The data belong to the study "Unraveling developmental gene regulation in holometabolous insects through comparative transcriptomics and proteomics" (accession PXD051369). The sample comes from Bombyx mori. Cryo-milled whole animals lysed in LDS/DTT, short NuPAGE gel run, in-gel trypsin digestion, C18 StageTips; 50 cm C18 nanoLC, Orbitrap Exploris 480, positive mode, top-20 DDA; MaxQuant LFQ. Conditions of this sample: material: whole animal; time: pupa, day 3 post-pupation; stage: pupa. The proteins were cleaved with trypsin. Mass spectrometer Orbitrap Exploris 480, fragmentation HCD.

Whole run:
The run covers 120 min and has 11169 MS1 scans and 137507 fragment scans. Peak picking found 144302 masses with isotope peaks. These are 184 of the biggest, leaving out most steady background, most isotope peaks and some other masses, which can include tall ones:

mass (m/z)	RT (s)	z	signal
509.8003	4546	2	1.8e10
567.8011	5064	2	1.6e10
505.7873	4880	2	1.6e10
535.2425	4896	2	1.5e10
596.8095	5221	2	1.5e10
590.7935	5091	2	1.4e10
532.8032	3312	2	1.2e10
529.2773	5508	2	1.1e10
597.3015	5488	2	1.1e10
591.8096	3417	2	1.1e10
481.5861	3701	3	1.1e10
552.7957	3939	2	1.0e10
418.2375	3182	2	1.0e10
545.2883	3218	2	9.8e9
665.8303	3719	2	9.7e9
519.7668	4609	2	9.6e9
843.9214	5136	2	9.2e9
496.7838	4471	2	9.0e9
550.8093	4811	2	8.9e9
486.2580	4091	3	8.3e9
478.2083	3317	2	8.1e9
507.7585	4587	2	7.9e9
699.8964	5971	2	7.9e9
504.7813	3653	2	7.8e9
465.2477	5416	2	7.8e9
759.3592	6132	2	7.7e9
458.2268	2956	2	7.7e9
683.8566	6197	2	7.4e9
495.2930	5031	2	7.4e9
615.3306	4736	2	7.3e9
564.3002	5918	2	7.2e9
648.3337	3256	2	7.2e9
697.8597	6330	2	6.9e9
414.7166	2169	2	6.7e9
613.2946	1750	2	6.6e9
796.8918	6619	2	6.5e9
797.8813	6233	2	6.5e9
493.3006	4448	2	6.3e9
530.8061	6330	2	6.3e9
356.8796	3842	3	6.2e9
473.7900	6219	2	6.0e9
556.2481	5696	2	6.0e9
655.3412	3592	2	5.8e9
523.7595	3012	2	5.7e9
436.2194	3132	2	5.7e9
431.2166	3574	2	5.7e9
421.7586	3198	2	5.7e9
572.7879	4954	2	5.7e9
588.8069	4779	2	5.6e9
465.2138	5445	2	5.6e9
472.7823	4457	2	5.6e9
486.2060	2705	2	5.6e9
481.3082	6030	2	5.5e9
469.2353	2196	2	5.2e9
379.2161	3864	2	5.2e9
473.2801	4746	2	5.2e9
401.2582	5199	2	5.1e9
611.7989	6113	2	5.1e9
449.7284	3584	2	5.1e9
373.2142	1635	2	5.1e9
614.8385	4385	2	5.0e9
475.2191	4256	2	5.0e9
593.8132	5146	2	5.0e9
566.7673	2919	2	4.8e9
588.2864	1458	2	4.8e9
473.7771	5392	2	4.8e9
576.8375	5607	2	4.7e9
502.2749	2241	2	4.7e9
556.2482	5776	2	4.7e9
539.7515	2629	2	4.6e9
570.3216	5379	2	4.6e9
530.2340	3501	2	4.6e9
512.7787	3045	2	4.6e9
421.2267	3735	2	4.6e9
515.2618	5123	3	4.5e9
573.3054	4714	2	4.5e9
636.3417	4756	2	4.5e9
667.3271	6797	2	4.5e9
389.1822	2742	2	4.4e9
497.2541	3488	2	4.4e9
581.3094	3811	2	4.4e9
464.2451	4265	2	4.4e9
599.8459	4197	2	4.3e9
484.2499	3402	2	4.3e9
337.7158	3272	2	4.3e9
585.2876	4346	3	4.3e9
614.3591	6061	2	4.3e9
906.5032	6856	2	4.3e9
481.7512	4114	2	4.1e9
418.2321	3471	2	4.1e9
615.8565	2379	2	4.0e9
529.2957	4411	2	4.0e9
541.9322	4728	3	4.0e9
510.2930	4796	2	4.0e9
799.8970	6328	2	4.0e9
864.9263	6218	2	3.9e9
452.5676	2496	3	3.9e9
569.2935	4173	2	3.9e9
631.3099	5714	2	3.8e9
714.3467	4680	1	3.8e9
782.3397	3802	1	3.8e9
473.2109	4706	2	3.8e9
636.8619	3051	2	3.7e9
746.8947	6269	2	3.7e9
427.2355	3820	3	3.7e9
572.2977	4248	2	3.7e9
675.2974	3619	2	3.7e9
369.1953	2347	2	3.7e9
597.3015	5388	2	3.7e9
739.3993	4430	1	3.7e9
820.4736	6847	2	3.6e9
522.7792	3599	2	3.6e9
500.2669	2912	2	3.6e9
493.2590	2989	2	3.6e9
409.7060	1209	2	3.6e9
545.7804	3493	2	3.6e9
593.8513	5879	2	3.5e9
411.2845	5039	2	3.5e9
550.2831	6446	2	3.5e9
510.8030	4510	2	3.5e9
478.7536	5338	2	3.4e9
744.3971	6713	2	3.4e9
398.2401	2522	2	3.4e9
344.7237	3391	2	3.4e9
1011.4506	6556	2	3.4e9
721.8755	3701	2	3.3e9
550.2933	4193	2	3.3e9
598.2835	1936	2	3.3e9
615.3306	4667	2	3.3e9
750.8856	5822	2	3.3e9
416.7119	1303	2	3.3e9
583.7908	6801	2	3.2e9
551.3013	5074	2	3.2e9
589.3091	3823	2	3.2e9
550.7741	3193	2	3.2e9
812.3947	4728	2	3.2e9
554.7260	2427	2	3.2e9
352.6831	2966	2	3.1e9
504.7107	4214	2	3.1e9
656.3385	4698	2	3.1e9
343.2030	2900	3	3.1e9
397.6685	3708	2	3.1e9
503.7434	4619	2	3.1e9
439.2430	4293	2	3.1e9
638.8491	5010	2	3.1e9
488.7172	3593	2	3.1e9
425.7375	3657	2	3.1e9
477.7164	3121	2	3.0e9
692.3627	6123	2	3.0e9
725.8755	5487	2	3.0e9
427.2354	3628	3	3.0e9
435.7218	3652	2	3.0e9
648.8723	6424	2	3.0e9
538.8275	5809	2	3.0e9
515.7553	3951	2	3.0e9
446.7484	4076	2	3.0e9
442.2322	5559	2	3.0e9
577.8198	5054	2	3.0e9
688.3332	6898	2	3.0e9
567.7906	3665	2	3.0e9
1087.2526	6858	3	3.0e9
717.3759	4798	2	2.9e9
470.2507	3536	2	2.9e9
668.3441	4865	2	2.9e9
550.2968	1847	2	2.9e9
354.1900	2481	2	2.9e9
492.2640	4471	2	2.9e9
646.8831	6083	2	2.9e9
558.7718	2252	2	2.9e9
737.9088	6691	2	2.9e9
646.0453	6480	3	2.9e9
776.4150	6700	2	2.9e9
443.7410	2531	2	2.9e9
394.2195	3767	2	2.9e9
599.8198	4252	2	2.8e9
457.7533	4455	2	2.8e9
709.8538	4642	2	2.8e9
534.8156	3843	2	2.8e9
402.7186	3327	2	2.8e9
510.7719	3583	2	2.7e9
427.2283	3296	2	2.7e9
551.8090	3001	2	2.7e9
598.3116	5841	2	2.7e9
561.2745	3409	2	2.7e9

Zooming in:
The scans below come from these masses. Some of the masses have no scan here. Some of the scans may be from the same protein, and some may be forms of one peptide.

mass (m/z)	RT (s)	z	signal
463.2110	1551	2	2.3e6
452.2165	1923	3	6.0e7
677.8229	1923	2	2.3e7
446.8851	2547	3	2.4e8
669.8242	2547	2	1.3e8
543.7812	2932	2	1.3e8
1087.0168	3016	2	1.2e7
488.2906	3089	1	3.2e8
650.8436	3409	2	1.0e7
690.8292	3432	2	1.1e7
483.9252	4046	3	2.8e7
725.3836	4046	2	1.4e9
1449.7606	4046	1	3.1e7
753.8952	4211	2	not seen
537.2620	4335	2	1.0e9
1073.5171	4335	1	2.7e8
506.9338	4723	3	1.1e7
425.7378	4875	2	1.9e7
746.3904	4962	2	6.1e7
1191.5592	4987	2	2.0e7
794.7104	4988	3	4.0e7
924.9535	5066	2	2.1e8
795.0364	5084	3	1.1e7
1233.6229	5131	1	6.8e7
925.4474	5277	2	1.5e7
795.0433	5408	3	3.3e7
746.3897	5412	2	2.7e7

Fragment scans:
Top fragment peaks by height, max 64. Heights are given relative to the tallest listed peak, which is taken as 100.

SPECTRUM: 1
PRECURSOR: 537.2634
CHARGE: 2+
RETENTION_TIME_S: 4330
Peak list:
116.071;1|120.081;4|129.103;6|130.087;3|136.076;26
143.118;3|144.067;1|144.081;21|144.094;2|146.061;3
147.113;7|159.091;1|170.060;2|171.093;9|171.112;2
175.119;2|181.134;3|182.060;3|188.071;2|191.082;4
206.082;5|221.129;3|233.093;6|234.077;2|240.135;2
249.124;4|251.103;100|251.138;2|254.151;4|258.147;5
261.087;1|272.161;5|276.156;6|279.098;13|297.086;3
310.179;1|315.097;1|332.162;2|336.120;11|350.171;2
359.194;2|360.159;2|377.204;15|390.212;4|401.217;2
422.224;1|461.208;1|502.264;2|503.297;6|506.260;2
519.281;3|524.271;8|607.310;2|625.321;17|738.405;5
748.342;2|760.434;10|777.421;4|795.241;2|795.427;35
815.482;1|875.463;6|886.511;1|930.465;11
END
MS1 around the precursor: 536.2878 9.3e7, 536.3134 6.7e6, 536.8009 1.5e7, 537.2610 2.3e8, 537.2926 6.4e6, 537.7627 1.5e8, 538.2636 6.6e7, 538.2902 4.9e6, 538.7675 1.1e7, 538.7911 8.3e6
Proposed sequence: DYGLTFTEK, 99%
Protein: Voltage-dependent anion-selective channel protein 3 (101739703, A0A8R2APP9)
Ion assignments:
251.10,a(2)
795.43,y(7)
136.08,imm. Y
625.32,y(5)
377.20,y(3)
279.10,b(2)
336.12,b(3)
524.27,y(4)
147.11,y(1)
276.16,y(2)
129.10,y(1)-H2O
272.16,internal-GLT
738.41,y(6)
258.15,y(2)-H2O
249.12,internal-TF
120.08,imm. F
254.15,internal-GLT-H2O
777.42,y(7)-H2O
143.12,internal-GL-CO
221.13,internal-TF-CO
130.09,y(1)-NH3
332.16,internal-TFT-H2O
607.31,y(5)-H2O
359.19,y(3)-H2O
171.11,internal-GL
350.17,internal-TFT
506.26,y(4)-H2O
261.09,b(2)-H2O

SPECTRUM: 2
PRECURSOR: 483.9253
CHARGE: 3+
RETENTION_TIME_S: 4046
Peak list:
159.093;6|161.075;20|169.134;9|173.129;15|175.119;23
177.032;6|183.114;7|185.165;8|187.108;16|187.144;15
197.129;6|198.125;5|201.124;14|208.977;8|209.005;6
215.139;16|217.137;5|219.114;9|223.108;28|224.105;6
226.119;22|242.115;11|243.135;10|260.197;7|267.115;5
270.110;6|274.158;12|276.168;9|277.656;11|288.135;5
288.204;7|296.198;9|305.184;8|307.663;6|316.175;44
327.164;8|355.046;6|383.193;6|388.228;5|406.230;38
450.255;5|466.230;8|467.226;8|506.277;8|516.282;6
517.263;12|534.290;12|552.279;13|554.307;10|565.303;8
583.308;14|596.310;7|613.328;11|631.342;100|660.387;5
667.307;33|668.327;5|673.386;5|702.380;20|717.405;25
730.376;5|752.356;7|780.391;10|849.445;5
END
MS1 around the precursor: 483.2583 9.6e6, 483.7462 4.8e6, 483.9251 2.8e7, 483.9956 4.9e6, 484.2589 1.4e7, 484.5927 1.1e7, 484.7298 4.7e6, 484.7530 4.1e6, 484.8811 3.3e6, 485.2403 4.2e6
Proposed sequence: VTLEGTFAPQTGTK, 99%
Protein: Voltage-dependent anion-selective channel protein 3 (101739703, A0A8R2APP9)
Ion assignments:
631.34,y(6)
316.18,y(6)++
406.23,y(4)
226.12,internal-PQ
702.38,y(7)
215.14,internal-TL
187.14,internal-TL-CO
173.13,a(2)
583.31,b(6)-H2O
201.12,b(2)
534.29,y(5)
517.26,y(5)-NH3
613.33,y(6)-H2O
243.14,internal-LE
219.11,internal-FA
296.20,b(3)-H2O
327.16,internal-PQT
305.18,y(3)
183.11,b(2)-H2O
197.13,internal-TL-H2O
307.66,y(6)-NH3++
516.28,y(5)-H2O
849.45,y(8)
730.38,b(7)-H2O
198.13,internal-PQ-CO

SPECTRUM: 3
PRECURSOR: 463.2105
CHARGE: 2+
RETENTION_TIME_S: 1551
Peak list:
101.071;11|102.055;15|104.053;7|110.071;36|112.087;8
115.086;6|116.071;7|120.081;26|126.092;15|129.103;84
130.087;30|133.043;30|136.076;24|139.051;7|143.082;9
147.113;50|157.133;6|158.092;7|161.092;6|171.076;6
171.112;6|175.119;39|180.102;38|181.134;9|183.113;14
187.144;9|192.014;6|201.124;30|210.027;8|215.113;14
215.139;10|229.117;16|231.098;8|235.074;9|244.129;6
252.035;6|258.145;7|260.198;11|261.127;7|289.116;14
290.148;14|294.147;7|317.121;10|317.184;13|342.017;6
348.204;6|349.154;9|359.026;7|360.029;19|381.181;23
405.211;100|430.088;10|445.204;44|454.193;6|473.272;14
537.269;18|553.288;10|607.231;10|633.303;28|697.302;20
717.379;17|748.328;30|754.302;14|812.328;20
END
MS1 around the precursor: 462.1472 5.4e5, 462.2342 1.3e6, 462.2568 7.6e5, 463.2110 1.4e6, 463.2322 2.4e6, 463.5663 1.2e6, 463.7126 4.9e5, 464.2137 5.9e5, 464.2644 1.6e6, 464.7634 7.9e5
Proposed sequence: LDC[+57.0215]GVSM[+15.9949]K, 99%
Protein: Voltage-dependent anion-selective channel protein 3 (101739703, A0A8R2APP9)
Ion assignments:
129.10,y(1)-H2O
147.11,y(1)
133.04,imm. C(cam)
130.09,y(1)-NH3
748.33,y(7)-CH4SO
201.12,a(2)
633.30,y(6)-CH4SO
381.18,y(3)
697.30,y(6)
812.33,y(7)
537.27,y(5)
229.12,b(2)
473.27,y(5)-CH4SO
317.18,y(3)-CH4SO
349.15,y(6)++
104.05,imm. M
294.15,y(2)
244.13,internal-GVS

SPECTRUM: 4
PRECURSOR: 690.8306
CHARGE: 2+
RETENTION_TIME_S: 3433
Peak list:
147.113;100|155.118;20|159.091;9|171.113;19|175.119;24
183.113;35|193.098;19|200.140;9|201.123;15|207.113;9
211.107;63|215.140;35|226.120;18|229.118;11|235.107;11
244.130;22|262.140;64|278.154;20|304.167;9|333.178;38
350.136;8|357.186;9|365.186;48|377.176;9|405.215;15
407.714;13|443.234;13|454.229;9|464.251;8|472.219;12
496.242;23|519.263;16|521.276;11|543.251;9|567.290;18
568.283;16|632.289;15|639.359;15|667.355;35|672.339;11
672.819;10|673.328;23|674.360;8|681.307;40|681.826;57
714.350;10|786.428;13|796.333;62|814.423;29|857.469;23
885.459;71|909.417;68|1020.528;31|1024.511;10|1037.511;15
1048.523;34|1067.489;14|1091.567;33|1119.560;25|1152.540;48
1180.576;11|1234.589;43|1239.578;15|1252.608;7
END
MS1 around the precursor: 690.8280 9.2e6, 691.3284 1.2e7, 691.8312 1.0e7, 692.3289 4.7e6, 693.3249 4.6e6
Proposed sequence: [+42.0106]-VSDKLDC[+57.0215]GVSMK, 90%
Protein: Voltage-dependent anion-selective channel protein 3 (101739703, A0A8R2APP9)
Ion assignments:
147.11,y(1)
909.42,y(8)
211.11,b(2)-H2O
796.33,y(7)
681.83,precursor-H2O++
1152.54,y(10)
365.19,y(3)
681.31,y(6)
244.13,internal-GVS
278.15,y(2)
226.12,internal-GVS-H2O
519.26,y(9)++
1239.58,y(11)
201.12,a(2)
1037.51,y(9)
229.12,b(2)
521.28,y(5)
543.25,b(10)-H2O++
454.23,b(4)-H2O
464.25,y(4)

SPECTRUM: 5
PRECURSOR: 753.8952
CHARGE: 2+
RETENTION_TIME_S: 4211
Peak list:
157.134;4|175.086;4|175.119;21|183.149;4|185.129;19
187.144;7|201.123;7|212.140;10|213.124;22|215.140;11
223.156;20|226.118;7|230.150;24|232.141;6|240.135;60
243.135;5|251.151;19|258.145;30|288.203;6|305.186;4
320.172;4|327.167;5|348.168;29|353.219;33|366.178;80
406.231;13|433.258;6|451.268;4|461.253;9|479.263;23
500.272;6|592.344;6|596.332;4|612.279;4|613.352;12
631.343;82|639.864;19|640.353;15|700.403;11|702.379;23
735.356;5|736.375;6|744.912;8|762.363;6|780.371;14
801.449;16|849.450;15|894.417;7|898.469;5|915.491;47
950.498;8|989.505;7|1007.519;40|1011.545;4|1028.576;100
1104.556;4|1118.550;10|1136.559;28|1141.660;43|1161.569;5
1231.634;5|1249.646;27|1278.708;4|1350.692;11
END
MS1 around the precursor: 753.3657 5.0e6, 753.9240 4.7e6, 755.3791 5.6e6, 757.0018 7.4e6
Against scan 2, the neutral mass is about 57.02 Da heavier. The peaks in common include scan 2's y(3), y(4), y(6), y(7) and y(8). Shifted by that mass: that scan's b(2) to 258.15.
Proposed sequence: [+57.0215]-VTLEGTFAPQTGTK, 85%
Protein: Voltage-dependent anion-selective channel protein 3 (101739703, A0A8R2APP9)
Ion assignments:
631.34,y(6)
240.14,b(2)-H2O
1007.52,y(10)
353.22,b(3)-H2O
258.15,b(2)
1136.56,y(11)
1249.65,y(12)
230.15,a(2)
702.38,y(7)
849.45,y(8)
406.23,y(4)
1350.69,y(13)
1118.55,y(11)-H2O
950.50,y(9)
989.51,y(10)-H2O
500.27,b(4)
327.17,internal-PQT
1231.63,y(12)-H2O
305.19,y(3)

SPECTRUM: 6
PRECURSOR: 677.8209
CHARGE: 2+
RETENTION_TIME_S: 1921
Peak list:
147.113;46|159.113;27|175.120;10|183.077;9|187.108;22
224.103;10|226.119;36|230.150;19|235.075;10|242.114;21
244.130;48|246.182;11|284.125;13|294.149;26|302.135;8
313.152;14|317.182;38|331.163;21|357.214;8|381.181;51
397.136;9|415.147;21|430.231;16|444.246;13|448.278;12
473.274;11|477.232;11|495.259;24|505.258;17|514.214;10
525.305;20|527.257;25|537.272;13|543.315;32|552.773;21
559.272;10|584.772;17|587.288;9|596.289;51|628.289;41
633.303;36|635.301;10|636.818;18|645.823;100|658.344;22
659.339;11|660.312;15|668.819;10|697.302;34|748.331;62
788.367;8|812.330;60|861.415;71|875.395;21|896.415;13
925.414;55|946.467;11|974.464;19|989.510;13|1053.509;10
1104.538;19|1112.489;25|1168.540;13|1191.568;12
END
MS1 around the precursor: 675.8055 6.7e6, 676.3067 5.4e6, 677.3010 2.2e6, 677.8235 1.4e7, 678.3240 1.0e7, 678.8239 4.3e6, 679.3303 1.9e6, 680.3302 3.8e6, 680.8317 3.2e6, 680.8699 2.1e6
Against scan 3, the neutral mass is about 429.22 Da heavier. Recurring here: scan 3's y(1), y(2), y(3), y(5), y(6) and y(7). Shifted by that mass: that scan's b(2) to 658.34 (b(6) here).
Proposed sequence: VSDKLDC[+57.0215]GVSM[+15.9949]K, 99%
Protein: Voltage-dependent anion-selective channel protein 3 (101739703, A0A8R2APP9)
Ion assignments:
645.82,precursor-CH4SO++
861.42,y(8)-CH4SO
748.33,y(7)-CH4SO
812.33,y(7)
925.41,y(8)
381.18,y(3)
596.29,y(11)-CH4SO++
244.13,internal-DK
147.11,y(1)
628.29,y(11)++
317.18,y(3)-CH4SO
633.30,y(6)-CH4SO
697.30,y(6)
543.32,b(5)
159.11,a(2)
294.15,y(2)
527.26,y(9)++
495.26,y(9)-CH4SO++
658.34,b(6)
187.11,b(2)
875.40,b(8)
331.16,internal-SDK
552.77,y(10)-CH4SO++
525.31,b(5)-H2O
230.15,y(2)-CH4SO
1104.54,y(10)-CH4SO
974.46,b(9)
584.77,y(10)++
430.23,b(4)
313.15,internal-SDK-H2O
444.25,internal-SDKL
284.13,b(3)-H2O
1168.54,y(10)
989.51,y(9)-CH4SO
537.27,y(5)
1191.57,y(11)-CH4SO
946.47,a(9)
473.27,y(5)-CH4SO
235.08,internal-SM[+15.9949]
668.82,precursor-H2O++
1053.51,y(9)
302.14,b(3)
357.21,internal-DKL

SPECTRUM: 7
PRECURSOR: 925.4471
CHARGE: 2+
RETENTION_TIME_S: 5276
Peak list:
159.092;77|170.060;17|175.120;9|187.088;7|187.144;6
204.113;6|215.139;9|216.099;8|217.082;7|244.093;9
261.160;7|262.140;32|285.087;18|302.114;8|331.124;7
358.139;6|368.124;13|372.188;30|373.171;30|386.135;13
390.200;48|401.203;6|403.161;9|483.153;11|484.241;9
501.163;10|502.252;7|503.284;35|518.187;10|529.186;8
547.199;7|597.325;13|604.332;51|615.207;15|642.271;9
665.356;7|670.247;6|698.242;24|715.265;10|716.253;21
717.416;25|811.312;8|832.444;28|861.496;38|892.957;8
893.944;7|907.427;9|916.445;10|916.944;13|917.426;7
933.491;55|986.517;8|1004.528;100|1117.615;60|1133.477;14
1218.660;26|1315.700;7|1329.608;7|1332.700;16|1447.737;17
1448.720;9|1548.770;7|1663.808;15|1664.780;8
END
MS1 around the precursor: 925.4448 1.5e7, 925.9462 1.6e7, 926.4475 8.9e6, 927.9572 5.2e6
Proposed sequence: WN[+0.9840]TDNTLATDITIQDK, 99%
Protein: Voltage-dependent anion-selective channel protein 3 (101739703, A0A8R2APP9)
Ion assignments:
1004.53,y(9)
159.09,imm. W
1117.62,y(10)
933.49,y(8)
604.33,y(5)
390.20,y(3)
503.28,y(4)
262.14,y(2)
373.17,y(3)-NH3
372.19,y(3)-H2O
832.44,y(7)
1218.66,y(11)
717.42,y(6)
716.25,b(6)-NH3
285.09,b(2)-NH3
1447.74,y(13)
1332.70,y(12)
1663.81,y(15)
615.21,b(5)-NH3
1133.48,b(10)
386.14,b(3)-NH3
916.94,precursor-H2O++ M+1
715.27,b(6)-H2O
501.16,b(4)-NH3
518.19,b(4)
916.45,precursor-H2O++
403.16,b(3)
215.14,internal-TL
244.09,internal-QD
302.11,b(2)
986.52,y(9)-H2O
216.10,internal-NT
1548.77,y(14)
217.08,internal-N[+0.9840]T
331.12,internal-TDN
1329.61,b(12)-H2O
187.14,internal-TL-CO
401.20,internal-LATD

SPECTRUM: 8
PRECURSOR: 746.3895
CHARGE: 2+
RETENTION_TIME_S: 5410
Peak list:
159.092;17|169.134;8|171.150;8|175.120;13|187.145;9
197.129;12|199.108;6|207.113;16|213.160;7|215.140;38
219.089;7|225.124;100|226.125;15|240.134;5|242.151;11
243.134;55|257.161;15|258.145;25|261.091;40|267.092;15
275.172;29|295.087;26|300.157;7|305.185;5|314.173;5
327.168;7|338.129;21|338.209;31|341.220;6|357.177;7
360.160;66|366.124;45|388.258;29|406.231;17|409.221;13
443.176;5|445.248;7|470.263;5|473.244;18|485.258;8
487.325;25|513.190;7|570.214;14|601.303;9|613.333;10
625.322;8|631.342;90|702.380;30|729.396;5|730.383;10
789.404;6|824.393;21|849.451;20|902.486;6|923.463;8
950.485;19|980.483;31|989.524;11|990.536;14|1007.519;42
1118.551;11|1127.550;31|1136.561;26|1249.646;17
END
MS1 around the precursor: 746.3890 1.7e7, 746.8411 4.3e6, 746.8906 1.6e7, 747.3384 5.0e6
Compared with scan 5, this peptide measures about 15.01 Da lighter. Recurring here: scan 5's y(3), y(4), y(6), y(7), y(8), y(10), y(11) and y(12). Shifted by that mass: scan 5's b(2) to 243.13, b(4) to 485.26.
Proposed sequence: [+42.0106]-VTLEGTFAPQTGTK, 80%
Protein: Voltage-dependent anion-selective channel protein 3 (101739703, A0A8R2APP9), if the peptide is right
Ion assignments:
225.12,b(2)-H2O
631.34,y(6)
243.13,b(2)
1007.52,y(10)
215.14,a(2)
338.21,b(3)-H2O
702.38,y(7)
1136.56,y(11)
849.45,y(8)
1249.65,y(12)
406.23,y(4)
226.13,b(2)-H2O M+1
1118.55,y(11)-H2O
613.33,y(6)-H2O
625.32,y(12)++
485.26,b(4)
327.17,internal-PQT
300.16,internal-LEG
305.19,y(3)

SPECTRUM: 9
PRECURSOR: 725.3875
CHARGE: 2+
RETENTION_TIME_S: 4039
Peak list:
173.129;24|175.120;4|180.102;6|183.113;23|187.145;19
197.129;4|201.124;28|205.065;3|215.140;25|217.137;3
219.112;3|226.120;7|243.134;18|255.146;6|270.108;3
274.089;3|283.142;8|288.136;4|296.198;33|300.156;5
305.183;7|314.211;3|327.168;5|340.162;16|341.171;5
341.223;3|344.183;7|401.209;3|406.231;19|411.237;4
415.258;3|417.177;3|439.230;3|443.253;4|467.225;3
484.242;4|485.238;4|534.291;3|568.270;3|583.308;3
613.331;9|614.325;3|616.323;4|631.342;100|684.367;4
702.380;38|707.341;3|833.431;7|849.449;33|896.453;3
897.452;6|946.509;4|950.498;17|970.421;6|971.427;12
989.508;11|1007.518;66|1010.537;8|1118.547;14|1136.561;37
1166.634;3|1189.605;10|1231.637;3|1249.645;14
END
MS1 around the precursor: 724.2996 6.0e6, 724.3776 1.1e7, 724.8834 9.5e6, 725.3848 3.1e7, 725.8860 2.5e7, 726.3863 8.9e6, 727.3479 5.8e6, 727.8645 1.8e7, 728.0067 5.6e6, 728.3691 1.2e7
Same neutral mass as scan 2, in a different charge state and at about the same time. Recurring here: that scan's b(2), y(3), y(4), y(5), y(6), y(7) and y(8).
Proposed sequence: VTLEGTFAPQTGTK, 99%
Protein: Voltage-dependent anion-selective channel protein 3 (101739703, A0A8R2APP9)
Ion assignments:
631.34,y(6)
1007.52,y(10)
702.38,y(7)
1136.56,y(11)
296.20,b(3)-H2O
849.45,y(8)
201.12,b(2)
215.14,internal-TL
173.13,a(2)
183.11,b(2)-H2O
406.23,y(4)
187.15,internal-TL-CO
243.13,internal-LE
950.50,y(9)
1249.65,y(12)
1118.55,y(11)-H2O
989.51,y(10)-H2O
613.33,y(6)-H2O
226.12,internal-PQ
305.18,y(3)
344.18,internal-TLE
300.16,internal-LEG
327.17,internal-PQT
684.37,y(7)-H2O
443.25,b(4)
485.24,internal-PQTGT
197.13,internal-TL-H2O
616.32,y(12)-H2O++
415.26,a(4)
1231.64,y(12)-H2O
583.31,b(6)-H2O
534.29,y(5)
219.11,internal-FA
314.21,b(3)

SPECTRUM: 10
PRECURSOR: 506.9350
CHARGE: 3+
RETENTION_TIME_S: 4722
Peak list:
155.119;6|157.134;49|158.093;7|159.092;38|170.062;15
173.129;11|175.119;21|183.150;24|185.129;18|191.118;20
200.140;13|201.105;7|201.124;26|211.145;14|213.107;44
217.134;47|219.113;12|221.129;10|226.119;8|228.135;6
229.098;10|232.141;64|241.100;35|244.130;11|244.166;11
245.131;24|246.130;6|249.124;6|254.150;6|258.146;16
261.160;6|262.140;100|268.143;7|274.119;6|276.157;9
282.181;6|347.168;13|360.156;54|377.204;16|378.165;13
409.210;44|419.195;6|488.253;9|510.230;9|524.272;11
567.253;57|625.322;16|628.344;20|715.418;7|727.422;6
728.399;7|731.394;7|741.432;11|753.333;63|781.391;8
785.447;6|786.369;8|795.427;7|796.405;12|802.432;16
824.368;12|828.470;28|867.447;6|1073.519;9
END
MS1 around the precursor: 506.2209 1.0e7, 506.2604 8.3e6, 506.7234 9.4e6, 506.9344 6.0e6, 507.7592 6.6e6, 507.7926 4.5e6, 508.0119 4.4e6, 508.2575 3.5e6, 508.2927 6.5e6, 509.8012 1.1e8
Compared with scan 1, the neutral mass is about 445.27 Da heavier. Shared peaks include that scan's y(2), y(3), y(4), y(5) and y(7). Shifted by that mass: scan 1's b(3) to 781.39 (b(7) here).
Proposed sequence: FAVKDYGLTFTEK, 90%
Protein: Voltage-dependent anion-selective channel protein 3 (101739703, A0A8R2APP9)
Ion assignments:
191.12,a(2)
377.20,y(3)
625.32,y(5)
258.15,y(2)-H2O
219.11,b(2)
524.27,y(4)
1073.52,y(9)
276.16,y(2)
781.39,b(7)
795.43,y(7)
201.11,b(2)-H2O

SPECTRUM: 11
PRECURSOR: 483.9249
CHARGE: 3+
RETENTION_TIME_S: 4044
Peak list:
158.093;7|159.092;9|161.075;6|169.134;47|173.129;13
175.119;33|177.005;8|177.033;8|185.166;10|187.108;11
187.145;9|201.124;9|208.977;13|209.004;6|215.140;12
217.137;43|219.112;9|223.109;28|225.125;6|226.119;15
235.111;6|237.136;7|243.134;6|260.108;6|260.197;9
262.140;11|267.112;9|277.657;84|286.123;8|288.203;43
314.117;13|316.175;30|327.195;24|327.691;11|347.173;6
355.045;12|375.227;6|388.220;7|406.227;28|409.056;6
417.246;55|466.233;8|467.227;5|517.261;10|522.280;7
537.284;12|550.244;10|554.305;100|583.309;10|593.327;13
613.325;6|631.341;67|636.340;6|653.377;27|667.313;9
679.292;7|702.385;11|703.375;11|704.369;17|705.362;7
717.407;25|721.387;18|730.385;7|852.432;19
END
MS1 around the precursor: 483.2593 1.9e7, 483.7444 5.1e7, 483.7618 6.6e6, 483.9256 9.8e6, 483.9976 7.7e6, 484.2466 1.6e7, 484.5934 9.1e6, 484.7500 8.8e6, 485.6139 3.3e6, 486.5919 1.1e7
Same precursor as scan 2 and at about the same time. The peaks in common include scan 2's b(2), y(4), y(6), y(6)++ and y(7).
Proposed sequence: VTLEGTFAPQTGTK, 90%
Protein: Voltage-dependent anion-selective channel protein 3 (101739703, A0A8R2APP9)
Ion assignments:
631.34,y(6)
316.18,y(6)++
406.23,y(4)
173.13,a(2)
702.39,y(7)
517.26,y(5)-NH3
583.31,b(6)-H2O
201.12,b(2)
730.39,b(7)-H2O
388.22,y(4)-H2O
613.33,y(6)-H2O

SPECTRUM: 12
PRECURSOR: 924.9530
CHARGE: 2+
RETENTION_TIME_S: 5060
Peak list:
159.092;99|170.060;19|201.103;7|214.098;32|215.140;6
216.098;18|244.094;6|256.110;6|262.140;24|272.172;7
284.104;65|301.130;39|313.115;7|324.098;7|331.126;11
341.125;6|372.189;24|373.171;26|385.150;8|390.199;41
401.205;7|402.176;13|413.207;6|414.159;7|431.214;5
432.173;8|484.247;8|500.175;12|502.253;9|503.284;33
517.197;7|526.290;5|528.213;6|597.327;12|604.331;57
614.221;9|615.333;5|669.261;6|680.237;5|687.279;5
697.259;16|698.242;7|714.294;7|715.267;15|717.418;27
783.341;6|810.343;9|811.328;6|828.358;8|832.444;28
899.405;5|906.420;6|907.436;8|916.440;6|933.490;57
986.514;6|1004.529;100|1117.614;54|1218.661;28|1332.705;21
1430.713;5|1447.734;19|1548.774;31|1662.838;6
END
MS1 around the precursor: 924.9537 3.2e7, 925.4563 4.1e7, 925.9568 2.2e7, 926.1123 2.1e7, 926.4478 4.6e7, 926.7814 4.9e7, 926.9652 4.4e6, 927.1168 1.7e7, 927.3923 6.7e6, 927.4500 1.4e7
Relative to scan 7, this peptide measures about 0.99 Da lighter. Recurring here: scan 7's y(7), y(8), y(9), y(10), y(11), y(12), y(13) and y(14). Shifted by that mass: scan 7's b(2) to 301.13, b(3) to 402.18.
Proposed sequence: WNTDNTLATDITIQDK, 99%
Protein: Voltage-dependent anion-selective channel protein 3 (101739703, A0A8R2APP9)
Ion assignments:
1004.53,y(9)
159.09,imm. W
284.10,b(2)-NH3
933.49,y(8)
604.33,y(5)
1117.61,y(10)
390.20,y(3)
301.13,b(2)
503.28,y(4)
1548.77,y(14)
1218.66,y(11)
832.44,y(7)
717.42,y(6)
373.17,y(3)-NH3
262.14,y(2)
372.19,y(3)-H2O
1332.71,y(12)
1447.73,y(13)
216.10,internal-NT
715.27,b(6)-NH3
402.18,b(3)
500.18,b(4)-NH3
331.13,internal-NTD
614.22,b(5)-NH3
385.15,b(3)-NH3
432.17,internal-TDNT
828.36,b(7)-NH3
401.21,internal-LATD
313.12,internal-NTD-H2O
986.51,y(9)-H2O
244.09,internal-QD
916.44,precursor-NH3++
215.14,internal-TL
431.21,internal-TDIT
1430.71,y(13)-NH3

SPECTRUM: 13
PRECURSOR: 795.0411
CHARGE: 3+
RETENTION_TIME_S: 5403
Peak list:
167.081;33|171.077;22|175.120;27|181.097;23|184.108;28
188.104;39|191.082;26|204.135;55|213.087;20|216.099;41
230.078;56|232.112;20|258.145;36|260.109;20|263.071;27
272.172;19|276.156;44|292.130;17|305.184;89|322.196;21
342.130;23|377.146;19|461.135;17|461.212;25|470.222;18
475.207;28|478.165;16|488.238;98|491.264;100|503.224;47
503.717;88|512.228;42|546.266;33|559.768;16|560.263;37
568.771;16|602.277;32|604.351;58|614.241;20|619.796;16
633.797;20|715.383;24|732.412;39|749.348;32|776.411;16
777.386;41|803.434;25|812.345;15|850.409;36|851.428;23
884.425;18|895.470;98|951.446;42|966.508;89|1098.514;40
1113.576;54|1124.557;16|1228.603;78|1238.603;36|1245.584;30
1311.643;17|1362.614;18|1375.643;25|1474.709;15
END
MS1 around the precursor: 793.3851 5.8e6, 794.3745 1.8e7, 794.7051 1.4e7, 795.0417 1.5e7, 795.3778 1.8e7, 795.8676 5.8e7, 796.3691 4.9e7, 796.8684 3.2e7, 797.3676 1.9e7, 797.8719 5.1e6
Proposed sequence: N[+0.9840]NFALGYQSGDFALHTNVDNGK, 25% or NN[+0.9840]FALGYQSGDFALHTNVDNGK, 20%
The site of the modification is ambiguous.
Protein: Voltage-dependent anion-selective channel protein 3 (101739703, A0A8R2APP9), if the peptide is right
Ion assignments under the best match:
230.08,b(2)
204.14,y(2)
377.15,b(3)
884.43,y(8)
1474.71,y(14)

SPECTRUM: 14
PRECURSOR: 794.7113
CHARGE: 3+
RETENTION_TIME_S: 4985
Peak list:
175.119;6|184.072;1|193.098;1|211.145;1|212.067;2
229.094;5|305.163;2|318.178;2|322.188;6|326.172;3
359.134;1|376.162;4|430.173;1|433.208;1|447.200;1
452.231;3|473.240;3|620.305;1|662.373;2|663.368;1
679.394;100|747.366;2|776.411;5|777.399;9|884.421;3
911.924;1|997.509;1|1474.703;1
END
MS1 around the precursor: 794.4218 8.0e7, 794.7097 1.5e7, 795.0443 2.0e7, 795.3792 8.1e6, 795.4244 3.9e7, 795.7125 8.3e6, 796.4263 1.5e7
Proposed sequence: NNFALGYQSGDFALHTNVDNGK, 90%
Protein: Voltage-dependent anion-selective channel protein 3 (101739703, A0A8R2APP9)
Ion assignments:
229.09,b(2)
376.16,b(3)
884.42,y(8)
212.07,b(2)-NH3
318.18,y(3)
747.37,y(7)
447.20,b(4)
1474.70,y(14)
359.13,b(3)-NH3
997.51,y(9)
430.17,b(4)-NH3
911.92,y(17)++
433.21,y(4)

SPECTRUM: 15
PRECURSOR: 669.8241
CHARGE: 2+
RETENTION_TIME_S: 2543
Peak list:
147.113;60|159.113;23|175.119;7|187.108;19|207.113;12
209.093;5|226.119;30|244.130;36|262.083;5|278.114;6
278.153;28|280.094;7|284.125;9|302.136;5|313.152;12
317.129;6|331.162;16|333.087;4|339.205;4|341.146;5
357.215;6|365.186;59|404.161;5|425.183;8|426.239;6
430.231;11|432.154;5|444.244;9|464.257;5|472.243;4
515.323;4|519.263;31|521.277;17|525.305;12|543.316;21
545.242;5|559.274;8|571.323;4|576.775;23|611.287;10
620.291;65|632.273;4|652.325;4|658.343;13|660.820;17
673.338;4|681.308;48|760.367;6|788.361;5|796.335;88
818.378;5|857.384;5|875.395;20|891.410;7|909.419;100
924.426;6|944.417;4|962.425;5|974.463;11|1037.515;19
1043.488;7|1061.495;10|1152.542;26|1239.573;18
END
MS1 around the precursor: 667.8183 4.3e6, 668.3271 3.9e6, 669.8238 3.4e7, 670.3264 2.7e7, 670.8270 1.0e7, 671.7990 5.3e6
Relative to scan 6, this peptide measures about 15.99 Da lighter. Recurring here: that scan's b(2), b(3), b(4), b(5), b(6), b(8), b(9) and y(1). Moved by the same mass: that scan's y(2) to 278.15, y(3) to 365.19, y(5) to 521.28, y(6) to 681.31, y(7) to 796.34.
Proposed sequence: VSDKLDC[+57.0215]GVSMK, 99%
Protein: Voltage-dependent anion-selective channel protein 3 (101739703, A0A8R2APP9)
Ion assignments:
909.42,y(8)
796.34,y(7)
620.29,y(11)++
147.11,y(1)
365.19,y(3)
681.31,y(6)
244.13,internal-DK
519.26,y(9)++
278.15,y(2)
1152.54,y(10)
576.78,y(10)++
159.11,a(2)
543.32,b(5)
875.40,b(8)
187.11,b(2)
1037.52,y(9)
1239.57,y(11)
660.82,precursor-H2O++
521.28,y(5)
331.16,internal-SDK
658.34,b(6)
525.31,b(5)-H2O
313.15,internal-SDK-H2O
430.23,b(4)
974.46,b(9)
1061.50,b(10)
611.29,y(11)-H2O++
444.24,internal-SDKL
284.13,b(3)-H2O
891.41,y(8)-H2O
1043.49,b(10)-H2O
317.13,internal-C[+57.0215]GV
357.22,internal-DKL
432.15,internal-DC[+57.0215]GV
302.14,b(3)
818.38,b(7)
404.16,internal-C[+57.0215]GVS
857.38,b(8)-H2O
464.26,y(4)
515.32,a(5)
472.24,internal-DKLD
333.09,internal-DC[+57.0215]G

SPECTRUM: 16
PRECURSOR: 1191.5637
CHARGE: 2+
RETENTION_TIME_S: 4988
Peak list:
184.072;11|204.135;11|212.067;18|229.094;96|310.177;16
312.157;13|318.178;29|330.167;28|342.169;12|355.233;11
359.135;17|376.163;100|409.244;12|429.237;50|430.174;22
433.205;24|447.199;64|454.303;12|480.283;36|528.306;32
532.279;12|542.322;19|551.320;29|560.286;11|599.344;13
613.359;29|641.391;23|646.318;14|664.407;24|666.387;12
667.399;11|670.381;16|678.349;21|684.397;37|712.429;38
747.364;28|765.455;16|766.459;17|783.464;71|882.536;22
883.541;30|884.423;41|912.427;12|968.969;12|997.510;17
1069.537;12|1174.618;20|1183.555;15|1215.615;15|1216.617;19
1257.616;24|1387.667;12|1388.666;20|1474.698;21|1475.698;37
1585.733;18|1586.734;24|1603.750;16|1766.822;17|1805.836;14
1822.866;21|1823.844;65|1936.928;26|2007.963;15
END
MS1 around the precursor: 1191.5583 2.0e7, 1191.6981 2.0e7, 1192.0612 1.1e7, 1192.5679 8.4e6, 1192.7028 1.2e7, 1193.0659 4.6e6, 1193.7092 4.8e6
Same neutral mass as scan 14, in a different charge state and at about the same time. The peaks in common include scan 14's b(3), b(4), y(3), y(4), y(7), y(8), y(9) and y(14).
Proposed sequence: NNFALGYQSGDFALHTNVDNGK, 99%
Protein: Voltage-dependent anion-selective channel protein 3 (101739703, A0A8R2APP9)
Ion assignments:
376.16,b(3)
229.09,b(2)
447.20,b(4)
884.42,y(8)
318.18,y(3)
747.36,y(7)
433.21,y(4)
1586.73,y(15)-NH3 M+1
430.17,b(4)-NH3
1474.70,y(14)
1388.67,y(13) M+1
1216.62,y(11) M+1
1585.73,y(15)-NH3
212.07,b(2)-NH3
359.14,b(3)-NH3
997.51,y(9)
1215.62,y(11)
646.32,y(6)
1387.67,y(13)
532.28,y(5)
204.14,y(2)
560.29,b(5)

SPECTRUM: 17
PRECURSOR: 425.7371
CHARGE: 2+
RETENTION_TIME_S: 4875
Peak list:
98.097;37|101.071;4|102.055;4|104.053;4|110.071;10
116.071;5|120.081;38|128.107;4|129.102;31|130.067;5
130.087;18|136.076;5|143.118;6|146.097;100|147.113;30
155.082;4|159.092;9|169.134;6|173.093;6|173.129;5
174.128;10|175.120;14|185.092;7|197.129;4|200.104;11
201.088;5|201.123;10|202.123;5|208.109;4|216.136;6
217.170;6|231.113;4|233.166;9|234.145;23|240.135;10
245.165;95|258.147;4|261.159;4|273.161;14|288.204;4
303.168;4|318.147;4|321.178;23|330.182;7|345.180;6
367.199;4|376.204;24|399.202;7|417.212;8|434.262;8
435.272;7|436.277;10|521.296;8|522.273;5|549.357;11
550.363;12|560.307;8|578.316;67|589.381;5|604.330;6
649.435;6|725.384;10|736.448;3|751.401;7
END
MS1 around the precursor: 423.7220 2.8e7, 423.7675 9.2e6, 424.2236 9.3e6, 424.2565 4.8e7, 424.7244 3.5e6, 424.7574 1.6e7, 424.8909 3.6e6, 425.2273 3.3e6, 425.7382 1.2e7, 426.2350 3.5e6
Proposed sequence: [+26.0157]-VFGSLSSK, 80%
Protein: Voltage-dependent anion-selective channel protein 3 (101739703, A0A8R2APP9), if the peptide is right
Ion assignments:
245.17,a(2)
578.32,y(6)
120.08,imm. F
98.10,a(1)
129.10,y(1)-H2O
147.11,y(1)
321.18,y(3)
234.15,y(2)
130.09,y(1)-NH3
273.16,b(2)
240.14,internal-GSL-H2O
201.12,internal-SL
725.38,y(7)
417.21,b(4)
521.30,y(5)
560.31,y(6)-H2O
434.26,y(4)
330.18,b(3)
399.20,b(4)-H2O
216.14,y(2)-H2O
345.18,internal-GSLS
173.13,internal-SL-CO
258.15,internal-GSL
303.17,y(3)-H2O

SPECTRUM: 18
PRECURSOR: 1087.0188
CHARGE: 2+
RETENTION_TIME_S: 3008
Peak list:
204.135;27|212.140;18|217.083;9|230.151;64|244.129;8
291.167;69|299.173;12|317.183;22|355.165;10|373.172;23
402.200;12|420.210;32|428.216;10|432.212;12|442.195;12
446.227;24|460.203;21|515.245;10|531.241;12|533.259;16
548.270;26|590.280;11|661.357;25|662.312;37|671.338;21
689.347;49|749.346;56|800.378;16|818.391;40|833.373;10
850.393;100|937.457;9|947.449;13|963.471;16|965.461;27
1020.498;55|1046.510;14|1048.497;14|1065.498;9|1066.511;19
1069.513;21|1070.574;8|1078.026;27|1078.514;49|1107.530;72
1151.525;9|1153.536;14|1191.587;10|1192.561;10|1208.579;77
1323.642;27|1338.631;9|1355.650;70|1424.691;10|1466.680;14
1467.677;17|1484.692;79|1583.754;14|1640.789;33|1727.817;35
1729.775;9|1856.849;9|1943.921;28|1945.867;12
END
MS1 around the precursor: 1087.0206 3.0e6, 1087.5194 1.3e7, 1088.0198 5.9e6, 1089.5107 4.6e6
Proposed sequence: TKSESGVEFTSGITSNQESGK, 99%
Protein: Voltage-dependent anion-selective channel protein 3 (101739703, A0A8R2APP9)
Ion assignments:
850.39,y(8)
1484.69,y(14)
1208.58,y(12)
1107.53,y(11)
1355.65,y(13)
291.17,y(3)
230.15,b(2)
749.35,y(7)
1020.50,y(10)
1078.51,precursor-NH3++
689.35,b(7)
818.39,b(8)
662.31,y(6)
1727.82,y(17)
1640.79,y(16)
420.21,y(4)
1323.64,b(13)
965.46,b(9)
204.14,y(2)
548.27,y(5)
661.36,a(7)
446.23,b(4)
373.17,internal-ESGV
317.18,b(3)
671.34,b(7)-H2O
1066.51,b(10)
212.14,b(2)-H2O
1467.68,y(14)-NH3
533.26,b(5)
800.38,b(8)-H2O
963.47,y(9)
1466.68,y(14)-H2O
1048.50,b(10)-H2O
1153.54,b(11)
1583.75,y(15)
947.45,b(9)-H2O
299.17,b(3)-H2O
402.20,y(4)-H2O
432.21,internal-KSES
531.24,y(5)-NH3
590.28,b(6)
833.37,y(8)-NH3
1192.56,b(12)-H2O
428.22,b(4)-H2O
515.25,b(5)-H2O
1424.69,b(14)
1856.85,y(18)
217.08,internal-SE
1338.63,y(13)-NH3
244.13,internal-SGV

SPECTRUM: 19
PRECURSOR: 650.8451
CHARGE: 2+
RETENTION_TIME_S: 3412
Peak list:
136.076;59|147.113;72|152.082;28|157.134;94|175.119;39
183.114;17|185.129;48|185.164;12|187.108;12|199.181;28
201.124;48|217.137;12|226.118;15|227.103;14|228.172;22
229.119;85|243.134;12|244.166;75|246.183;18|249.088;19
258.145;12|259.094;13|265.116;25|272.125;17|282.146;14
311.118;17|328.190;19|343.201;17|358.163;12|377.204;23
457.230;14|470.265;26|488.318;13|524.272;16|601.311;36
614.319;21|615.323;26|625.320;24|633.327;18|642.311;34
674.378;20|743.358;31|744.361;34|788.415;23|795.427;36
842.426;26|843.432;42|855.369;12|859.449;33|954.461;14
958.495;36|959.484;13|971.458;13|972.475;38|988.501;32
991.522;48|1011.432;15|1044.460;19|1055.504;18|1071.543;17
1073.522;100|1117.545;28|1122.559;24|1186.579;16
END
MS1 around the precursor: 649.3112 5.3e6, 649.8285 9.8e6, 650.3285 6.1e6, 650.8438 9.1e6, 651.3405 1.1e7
Compared with scan 10, the neutral mass is about 218.11 Da lighter. Shared peaks include scan 10's y(3), y(4), y(5), y(7) and y(9).
Proposed sequence: VKDYGLTFTEK, 99%
Protein: Voltage-dependent anion-selective channel protein 3 (101739703, A0A8R2APP9)
Ion assignments:
1073.52,y(9)
147.11,y(1)
136.08,imm. Y
601.31,y(10)++
795.43,y(7)
958.50,y(8)
625.32,y(5)
377.20,y(3)
228.17,b(2)
1055.50,y(9)-H2O
343.20,b(3)
524.27,y(4)
282.15,b(5)++
258.15,y(2)-H2O

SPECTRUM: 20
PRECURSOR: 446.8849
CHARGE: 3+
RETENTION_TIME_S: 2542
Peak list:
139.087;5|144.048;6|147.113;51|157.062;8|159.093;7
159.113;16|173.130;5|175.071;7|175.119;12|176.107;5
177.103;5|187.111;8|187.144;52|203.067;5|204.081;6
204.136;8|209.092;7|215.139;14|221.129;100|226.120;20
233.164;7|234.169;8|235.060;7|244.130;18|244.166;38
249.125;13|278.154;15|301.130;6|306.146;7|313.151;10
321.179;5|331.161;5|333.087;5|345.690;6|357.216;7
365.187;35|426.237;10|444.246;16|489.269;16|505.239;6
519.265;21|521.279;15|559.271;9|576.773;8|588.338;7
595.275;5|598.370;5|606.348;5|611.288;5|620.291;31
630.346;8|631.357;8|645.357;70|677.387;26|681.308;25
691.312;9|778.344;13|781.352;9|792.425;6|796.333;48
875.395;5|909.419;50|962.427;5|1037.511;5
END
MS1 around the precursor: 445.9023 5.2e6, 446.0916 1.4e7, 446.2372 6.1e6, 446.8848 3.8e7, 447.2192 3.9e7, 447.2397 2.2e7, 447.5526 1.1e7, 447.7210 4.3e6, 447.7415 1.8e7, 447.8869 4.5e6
Same neutral mass as scan 15, at another charge and at about the same time. Recurring here: scan 15's y(5), y(6), y(7), y(8), y(9), y(9)++, y(10)++ and y(11)++.
Proposed sequence: VSDKLDC[+57.0215]GVSMK, 99%
Protein: Voltage-dependent anion-selective channel protein 3 (101739703, A0A8R2APP9)
Ion assignments:
147.11,y(1)
909.42,y(8)
796.33,y(7)
365.19,y(3)
620.29,y(11)++
681.31,y(6)
519.27,y(9)++
226.12,internal-GVS-H2O
244.13,internal-GVS
444.25,internal-SDKL
159.11,a(2)
521.28,y(5)
278.15,y(2)
313.15,internal-SDK-H2O
187.11,b(2)
576.77,y(10)++
357.22,internal-DKL
333.09,internal-DC[+57.0215]G
1037.51,y(9)
875.40,b(8)
331.16,internal-SDK
611.29,y(11)-H2O++

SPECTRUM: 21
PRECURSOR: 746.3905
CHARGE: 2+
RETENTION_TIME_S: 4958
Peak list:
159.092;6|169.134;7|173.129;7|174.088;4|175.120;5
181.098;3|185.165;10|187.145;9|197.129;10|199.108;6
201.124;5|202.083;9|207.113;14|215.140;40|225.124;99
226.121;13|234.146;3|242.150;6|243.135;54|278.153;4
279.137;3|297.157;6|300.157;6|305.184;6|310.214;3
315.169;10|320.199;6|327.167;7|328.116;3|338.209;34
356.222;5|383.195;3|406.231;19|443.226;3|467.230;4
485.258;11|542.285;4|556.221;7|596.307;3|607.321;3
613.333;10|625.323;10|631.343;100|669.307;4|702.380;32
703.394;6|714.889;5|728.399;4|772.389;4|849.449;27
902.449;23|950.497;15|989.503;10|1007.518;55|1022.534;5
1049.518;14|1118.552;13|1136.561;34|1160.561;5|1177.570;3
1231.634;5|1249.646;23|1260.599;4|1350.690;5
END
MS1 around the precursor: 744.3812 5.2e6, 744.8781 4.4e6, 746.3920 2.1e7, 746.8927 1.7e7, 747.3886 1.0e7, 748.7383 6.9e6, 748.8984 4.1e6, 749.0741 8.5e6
Relative to scan 5, this peptide measures about 15.01 Da lighter. Recurring here: that scan's y(6), y(7), y(8), y(9), y(10), y(11), y(12) and y(13). Shifted by that mass: scan 5's b(2) to 243.14, b(4) to 485.26.
Proposed sequence: [+42.0106]-VTLEGTFAPQTGTK, 85%
Protein: Voltage-dependent anion-selective channel protein 3 (101739703, A0A8R2APP9)
Ion assignments:
631.34,y(6)
225.12,b(2)-H2O
1007.52,y(10)
243.14,b(2)
215.14,a(2)
1136.56,y(11)
338.21,b(3)-H2O
702.38,y(7)
849.45,y(8)
1249.65,y(12)
406.23,y(4)
950.50,y(9)
1118.55,y(11)-H2O
226.12,internal-PQ
485.26,b(4)
613.33,y(6)-H2O
989.50,y(10)-H2O
625.32,y(12)++
327.17,internal-PQT
297.16,internal-APQ
300.16,internal-LEG
305.18,y(3)
1231.63,y(12)-H2O
1350.69,y(13)
356.22,b(3)
542.29,b(5)
772.39,b(7)-H2O

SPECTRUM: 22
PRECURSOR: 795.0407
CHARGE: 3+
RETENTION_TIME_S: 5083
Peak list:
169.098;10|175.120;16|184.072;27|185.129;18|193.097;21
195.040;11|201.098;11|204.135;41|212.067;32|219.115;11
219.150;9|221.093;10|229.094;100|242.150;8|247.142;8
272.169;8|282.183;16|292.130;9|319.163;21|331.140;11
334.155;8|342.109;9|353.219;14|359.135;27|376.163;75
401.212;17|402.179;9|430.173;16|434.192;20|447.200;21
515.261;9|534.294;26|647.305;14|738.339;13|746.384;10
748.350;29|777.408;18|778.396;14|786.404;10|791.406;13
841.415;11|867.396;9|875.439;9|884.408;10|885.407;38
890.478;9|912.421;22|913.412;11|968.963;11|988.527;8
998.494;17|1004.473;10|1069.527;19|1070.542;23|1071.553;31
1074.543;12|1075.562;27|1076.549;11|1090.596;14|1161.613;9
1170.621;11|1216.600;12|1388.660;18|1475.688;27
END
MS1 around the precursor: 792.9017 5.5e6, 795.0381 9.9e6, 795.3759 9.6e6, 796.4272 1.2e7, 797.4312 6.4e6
Relative to scan 16, this peptide measures about 0.99 Da heavier. The peaks in common include that scan's b(2), b(3), b(4) and y(2). Moved by the same mass: scan 16's y(3) to 319.16, y(4) to 434.19, y(6) to 647.31, y(7) to 748.35, y(8) to 885.41.
Proposed sequence: NNFALGYQSGDFALHTNVDN[+0.9840]GK, 99%
Protein: Voltage-dependent anion-selective channel protein 3 (101739703, A0A8R2APP9)
Ion assignments:
229.09,b(2)
376.16,b(3)
204.14,y(2)
885.41,y(8)
212.07,b(2)-NH3
748.35,y(7)
359.14,b(3)-NH3
1475.69,y(14)
912.42,y(17)++
447.20,b(4)
319.16,y(3)
193.10,internal-GY-CO
434.19,y(4)
1069.53,y(10)
185.13,internal-AL
1388.66,y(13)
998.49,y(9)
430.17,b(4)-NH3
647.31,y(6)
738.34,y(14)++
1216.60,y(11)
968.96,y(18)++
219.12,internal-FA
201.10,a(2)
221.09,internal-GY
1004.47,y(19)++
292.13,internal-YQ
867.40,y(8)-H2O
242.15,internal-ALG

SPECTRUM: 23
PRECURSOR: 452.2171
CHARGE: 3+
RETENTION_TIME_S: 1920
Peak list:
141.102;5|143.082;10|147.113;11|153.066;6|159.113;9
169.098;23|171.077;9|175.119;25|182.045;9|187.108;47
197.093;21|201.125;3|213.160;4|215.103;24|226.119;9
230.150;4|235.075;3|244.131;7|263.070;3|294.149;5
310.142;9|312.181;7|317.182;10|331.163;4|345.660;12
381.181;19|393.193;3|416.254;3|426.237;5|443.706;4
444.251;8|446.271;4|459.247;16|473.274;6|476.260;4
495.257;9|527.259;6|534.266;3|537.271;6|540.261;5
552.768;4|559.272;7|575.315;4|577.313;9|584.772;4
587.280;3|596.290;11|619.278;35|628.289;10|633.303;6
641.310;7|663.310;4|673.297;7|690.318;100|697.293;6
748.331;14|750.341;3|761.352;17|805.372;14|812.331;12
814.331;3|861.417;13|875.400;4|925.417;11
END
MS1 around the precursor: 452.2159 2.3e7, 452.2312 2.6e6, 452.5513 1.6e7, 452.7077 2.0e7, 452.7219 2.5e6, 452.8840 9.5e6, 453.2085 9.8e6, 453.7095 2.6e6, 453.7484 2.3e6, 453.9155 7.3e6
The same neutral mass as scan 6, in a different charge state and at about the same time. Shared peaks include scan 6's y(2), y(3), y(5), y(7), y(8), y(9)++, y(10)++ and y(11)++.
Proposed sequence: VSDKLDC[+57.0215]GVSM[+15.9949]K, 99%
Protein: Voltage-dependent anion-selective channel protein 3 (101739703, A0A8R2APP9)
Ion assignments:
187.11,b(2)
619.28,y(11)-H2O++
169.10,b(2)-H2O
381.18,y(3)
748.33,y(7)-CH4SO
861.42,y(8)-CH4SO
812.33,y(7)
596.29,y(11)-CH4SO++
147.11,y(1)
925.42,y(8)
628.29,y(11)++
317.18,y(3)-CH4SO
159.11,a(2)
226.12,internal-GVS-H2O
495.26,y(9)-CH4SO++
244.13,internal-GVS
641.31,b(6)-NH3
633.30,y(6)-CH4SO
537.27,y(5)
473.27,y(5)-CH4SO
527.26,y(9)++
294.15,y(2)
875.40,b(8)
331.16,internal-SDK
230.15,y(2)-CH4SO
584.77,y(10)++
416.25,y(4)-CH4SO

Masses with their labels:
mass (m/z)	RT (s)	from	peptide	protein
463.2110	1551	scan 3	LDC[+57.0215]GVSM[+15.9949]K	Voltage-dependent anion-selective channel protein 3 (A0A8R2APP9)
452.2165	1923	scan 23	VSDKLDC[+57.0215]GVSM[+15.9949]K	Voltage-dependent anion-selective channel protein 3 (A0A8R2APP9)
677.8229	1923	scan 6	VSDKLDC[+57.0215]GVSM[+15.9949]K	Voltage-dependent anion-selective channel protein 3 (A0A8R2APP9)
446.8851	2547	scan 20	VSDKLDC[+57.0215]GVSMK	Voltage-dependent anion-selective channel protein 3 (A0A8R2APP9)
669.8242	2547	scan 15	VSDKLDC[+57.0215]GVSMK	Voltage-dependent anion-selective channel protein 3 (A0A8R2APP9)
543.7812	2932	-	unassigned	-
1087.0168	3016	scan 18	TKSESGVEFTSGITSNQESGK	Voltage-dependent anion-selective channel protein 3 (A0A8R2APP9)
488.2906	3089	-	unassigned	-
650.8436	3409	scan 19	VKDYGLTFTEK	Voltage-dependent anion-selective channel protein 3 (A0A8R2APP9)
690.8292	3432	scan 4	[+42.0106]-VSDKLDC[+57.0215]GVSMK	Voltage-dependent anion-selective channel protein 3 (A0A8R2APP9)
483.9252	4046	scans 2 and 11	VTLEGTFAPQTGTK	Voltage-dependent anion-selective channel protein 3 (A0A8R2APP9)
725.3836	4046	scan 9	VTLEGTFAPQTGTK	Voltage-dependent anion-selective channel protein 3 (A0A8R2APP9)
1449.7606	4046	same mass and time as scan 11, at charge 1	VTLEGTFAPQTGTK	Voltage-dependent anion-selective channel protein 3 (A0A8R2APP9)
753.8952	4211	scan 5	[+57.0215]-VTLEGTFAPQTGTK	Voltage-dependent anion-selective channel protein 3 (A0A8R2APP9)
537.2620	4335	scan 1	DYGLTFTEK	Voltage-dependent anion-selective channel protein 3 (A0A8R2APP9)
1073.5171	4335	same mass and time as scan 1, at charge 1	DYGLTFTEK	Voltage-dependent anion-selective channel protein 3 (A0A8R2APP9)
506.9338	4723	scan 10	FAVKDYGLTFTEK	Voltage-dependent anion-selective channel protein 3 (A0A8R2APP9)
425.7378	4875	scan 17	[+26.0157]-VFGSLSSK (uncertain)	Voltage-dependent anion-selective channel protein 3 (A0A8R2APP9), if the peptide is right
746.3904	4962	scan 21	[+42.0106]-VTLEGTFAPQTGTK	Voltage-dependent anion-selective channel protein 3 (A0A8R2APP9)
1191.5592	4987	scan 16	NNFALGYQSGDFALHTNVDNGK	Voltage-dependent anion-selective channel protein 3 (A0A8R2APP9)
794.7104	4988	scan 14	NNFALGYQSGDFALHTNVDNGK	Voltage-dependent anion-selective channel protein 3 (A0A8R2APP9)
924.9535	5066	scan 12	WNTDNTLATDITIQDK	Voltage-dependent anion-selective channel protein 3 (A0A8R2APP9)
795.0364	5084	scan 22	NNFALGYQSGDFALHTNVDN[+0.9840]GK	Voltage-dependent anion-selective channel protein 3 (A0A8R2APP9)
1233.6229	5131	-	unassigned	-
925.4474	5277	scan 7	WN[+0.9840]TDNTLATDITIQDK	Voltage-dependent anion-selective channel protein 3 (A0A8R2APP9)
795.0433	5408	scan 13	N[+0.9840]NFALGYQSGDFALHTNVDNGK (only a guess)	Voltage-dependent anion-selective channel protein 3 (A0A8R2APP9), if the peptide is right
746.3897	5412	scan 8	[+42.0106]-VTLEGTFAPQTGTK (uncertain)	Voltage-dependent anion-selective channel protein 3 (A0A8R2APP9), if the peptide is right

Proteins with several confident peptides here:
- Scans 1, 2, 3, 4, 5, 6, 7, 9, 10, 11, 12, 14, 15, 16, 18, 19, 20, 21, 22 and 23: 9 peptides of Voltage-dependent anion-selective channel protein 3 (101739703, A0A8R2APP9). These scans cover residues 116-136, 145-173, 180-193, 250-271 and 281-292 of its 366 residues. Scans 8, 13 and 17 may belong here too.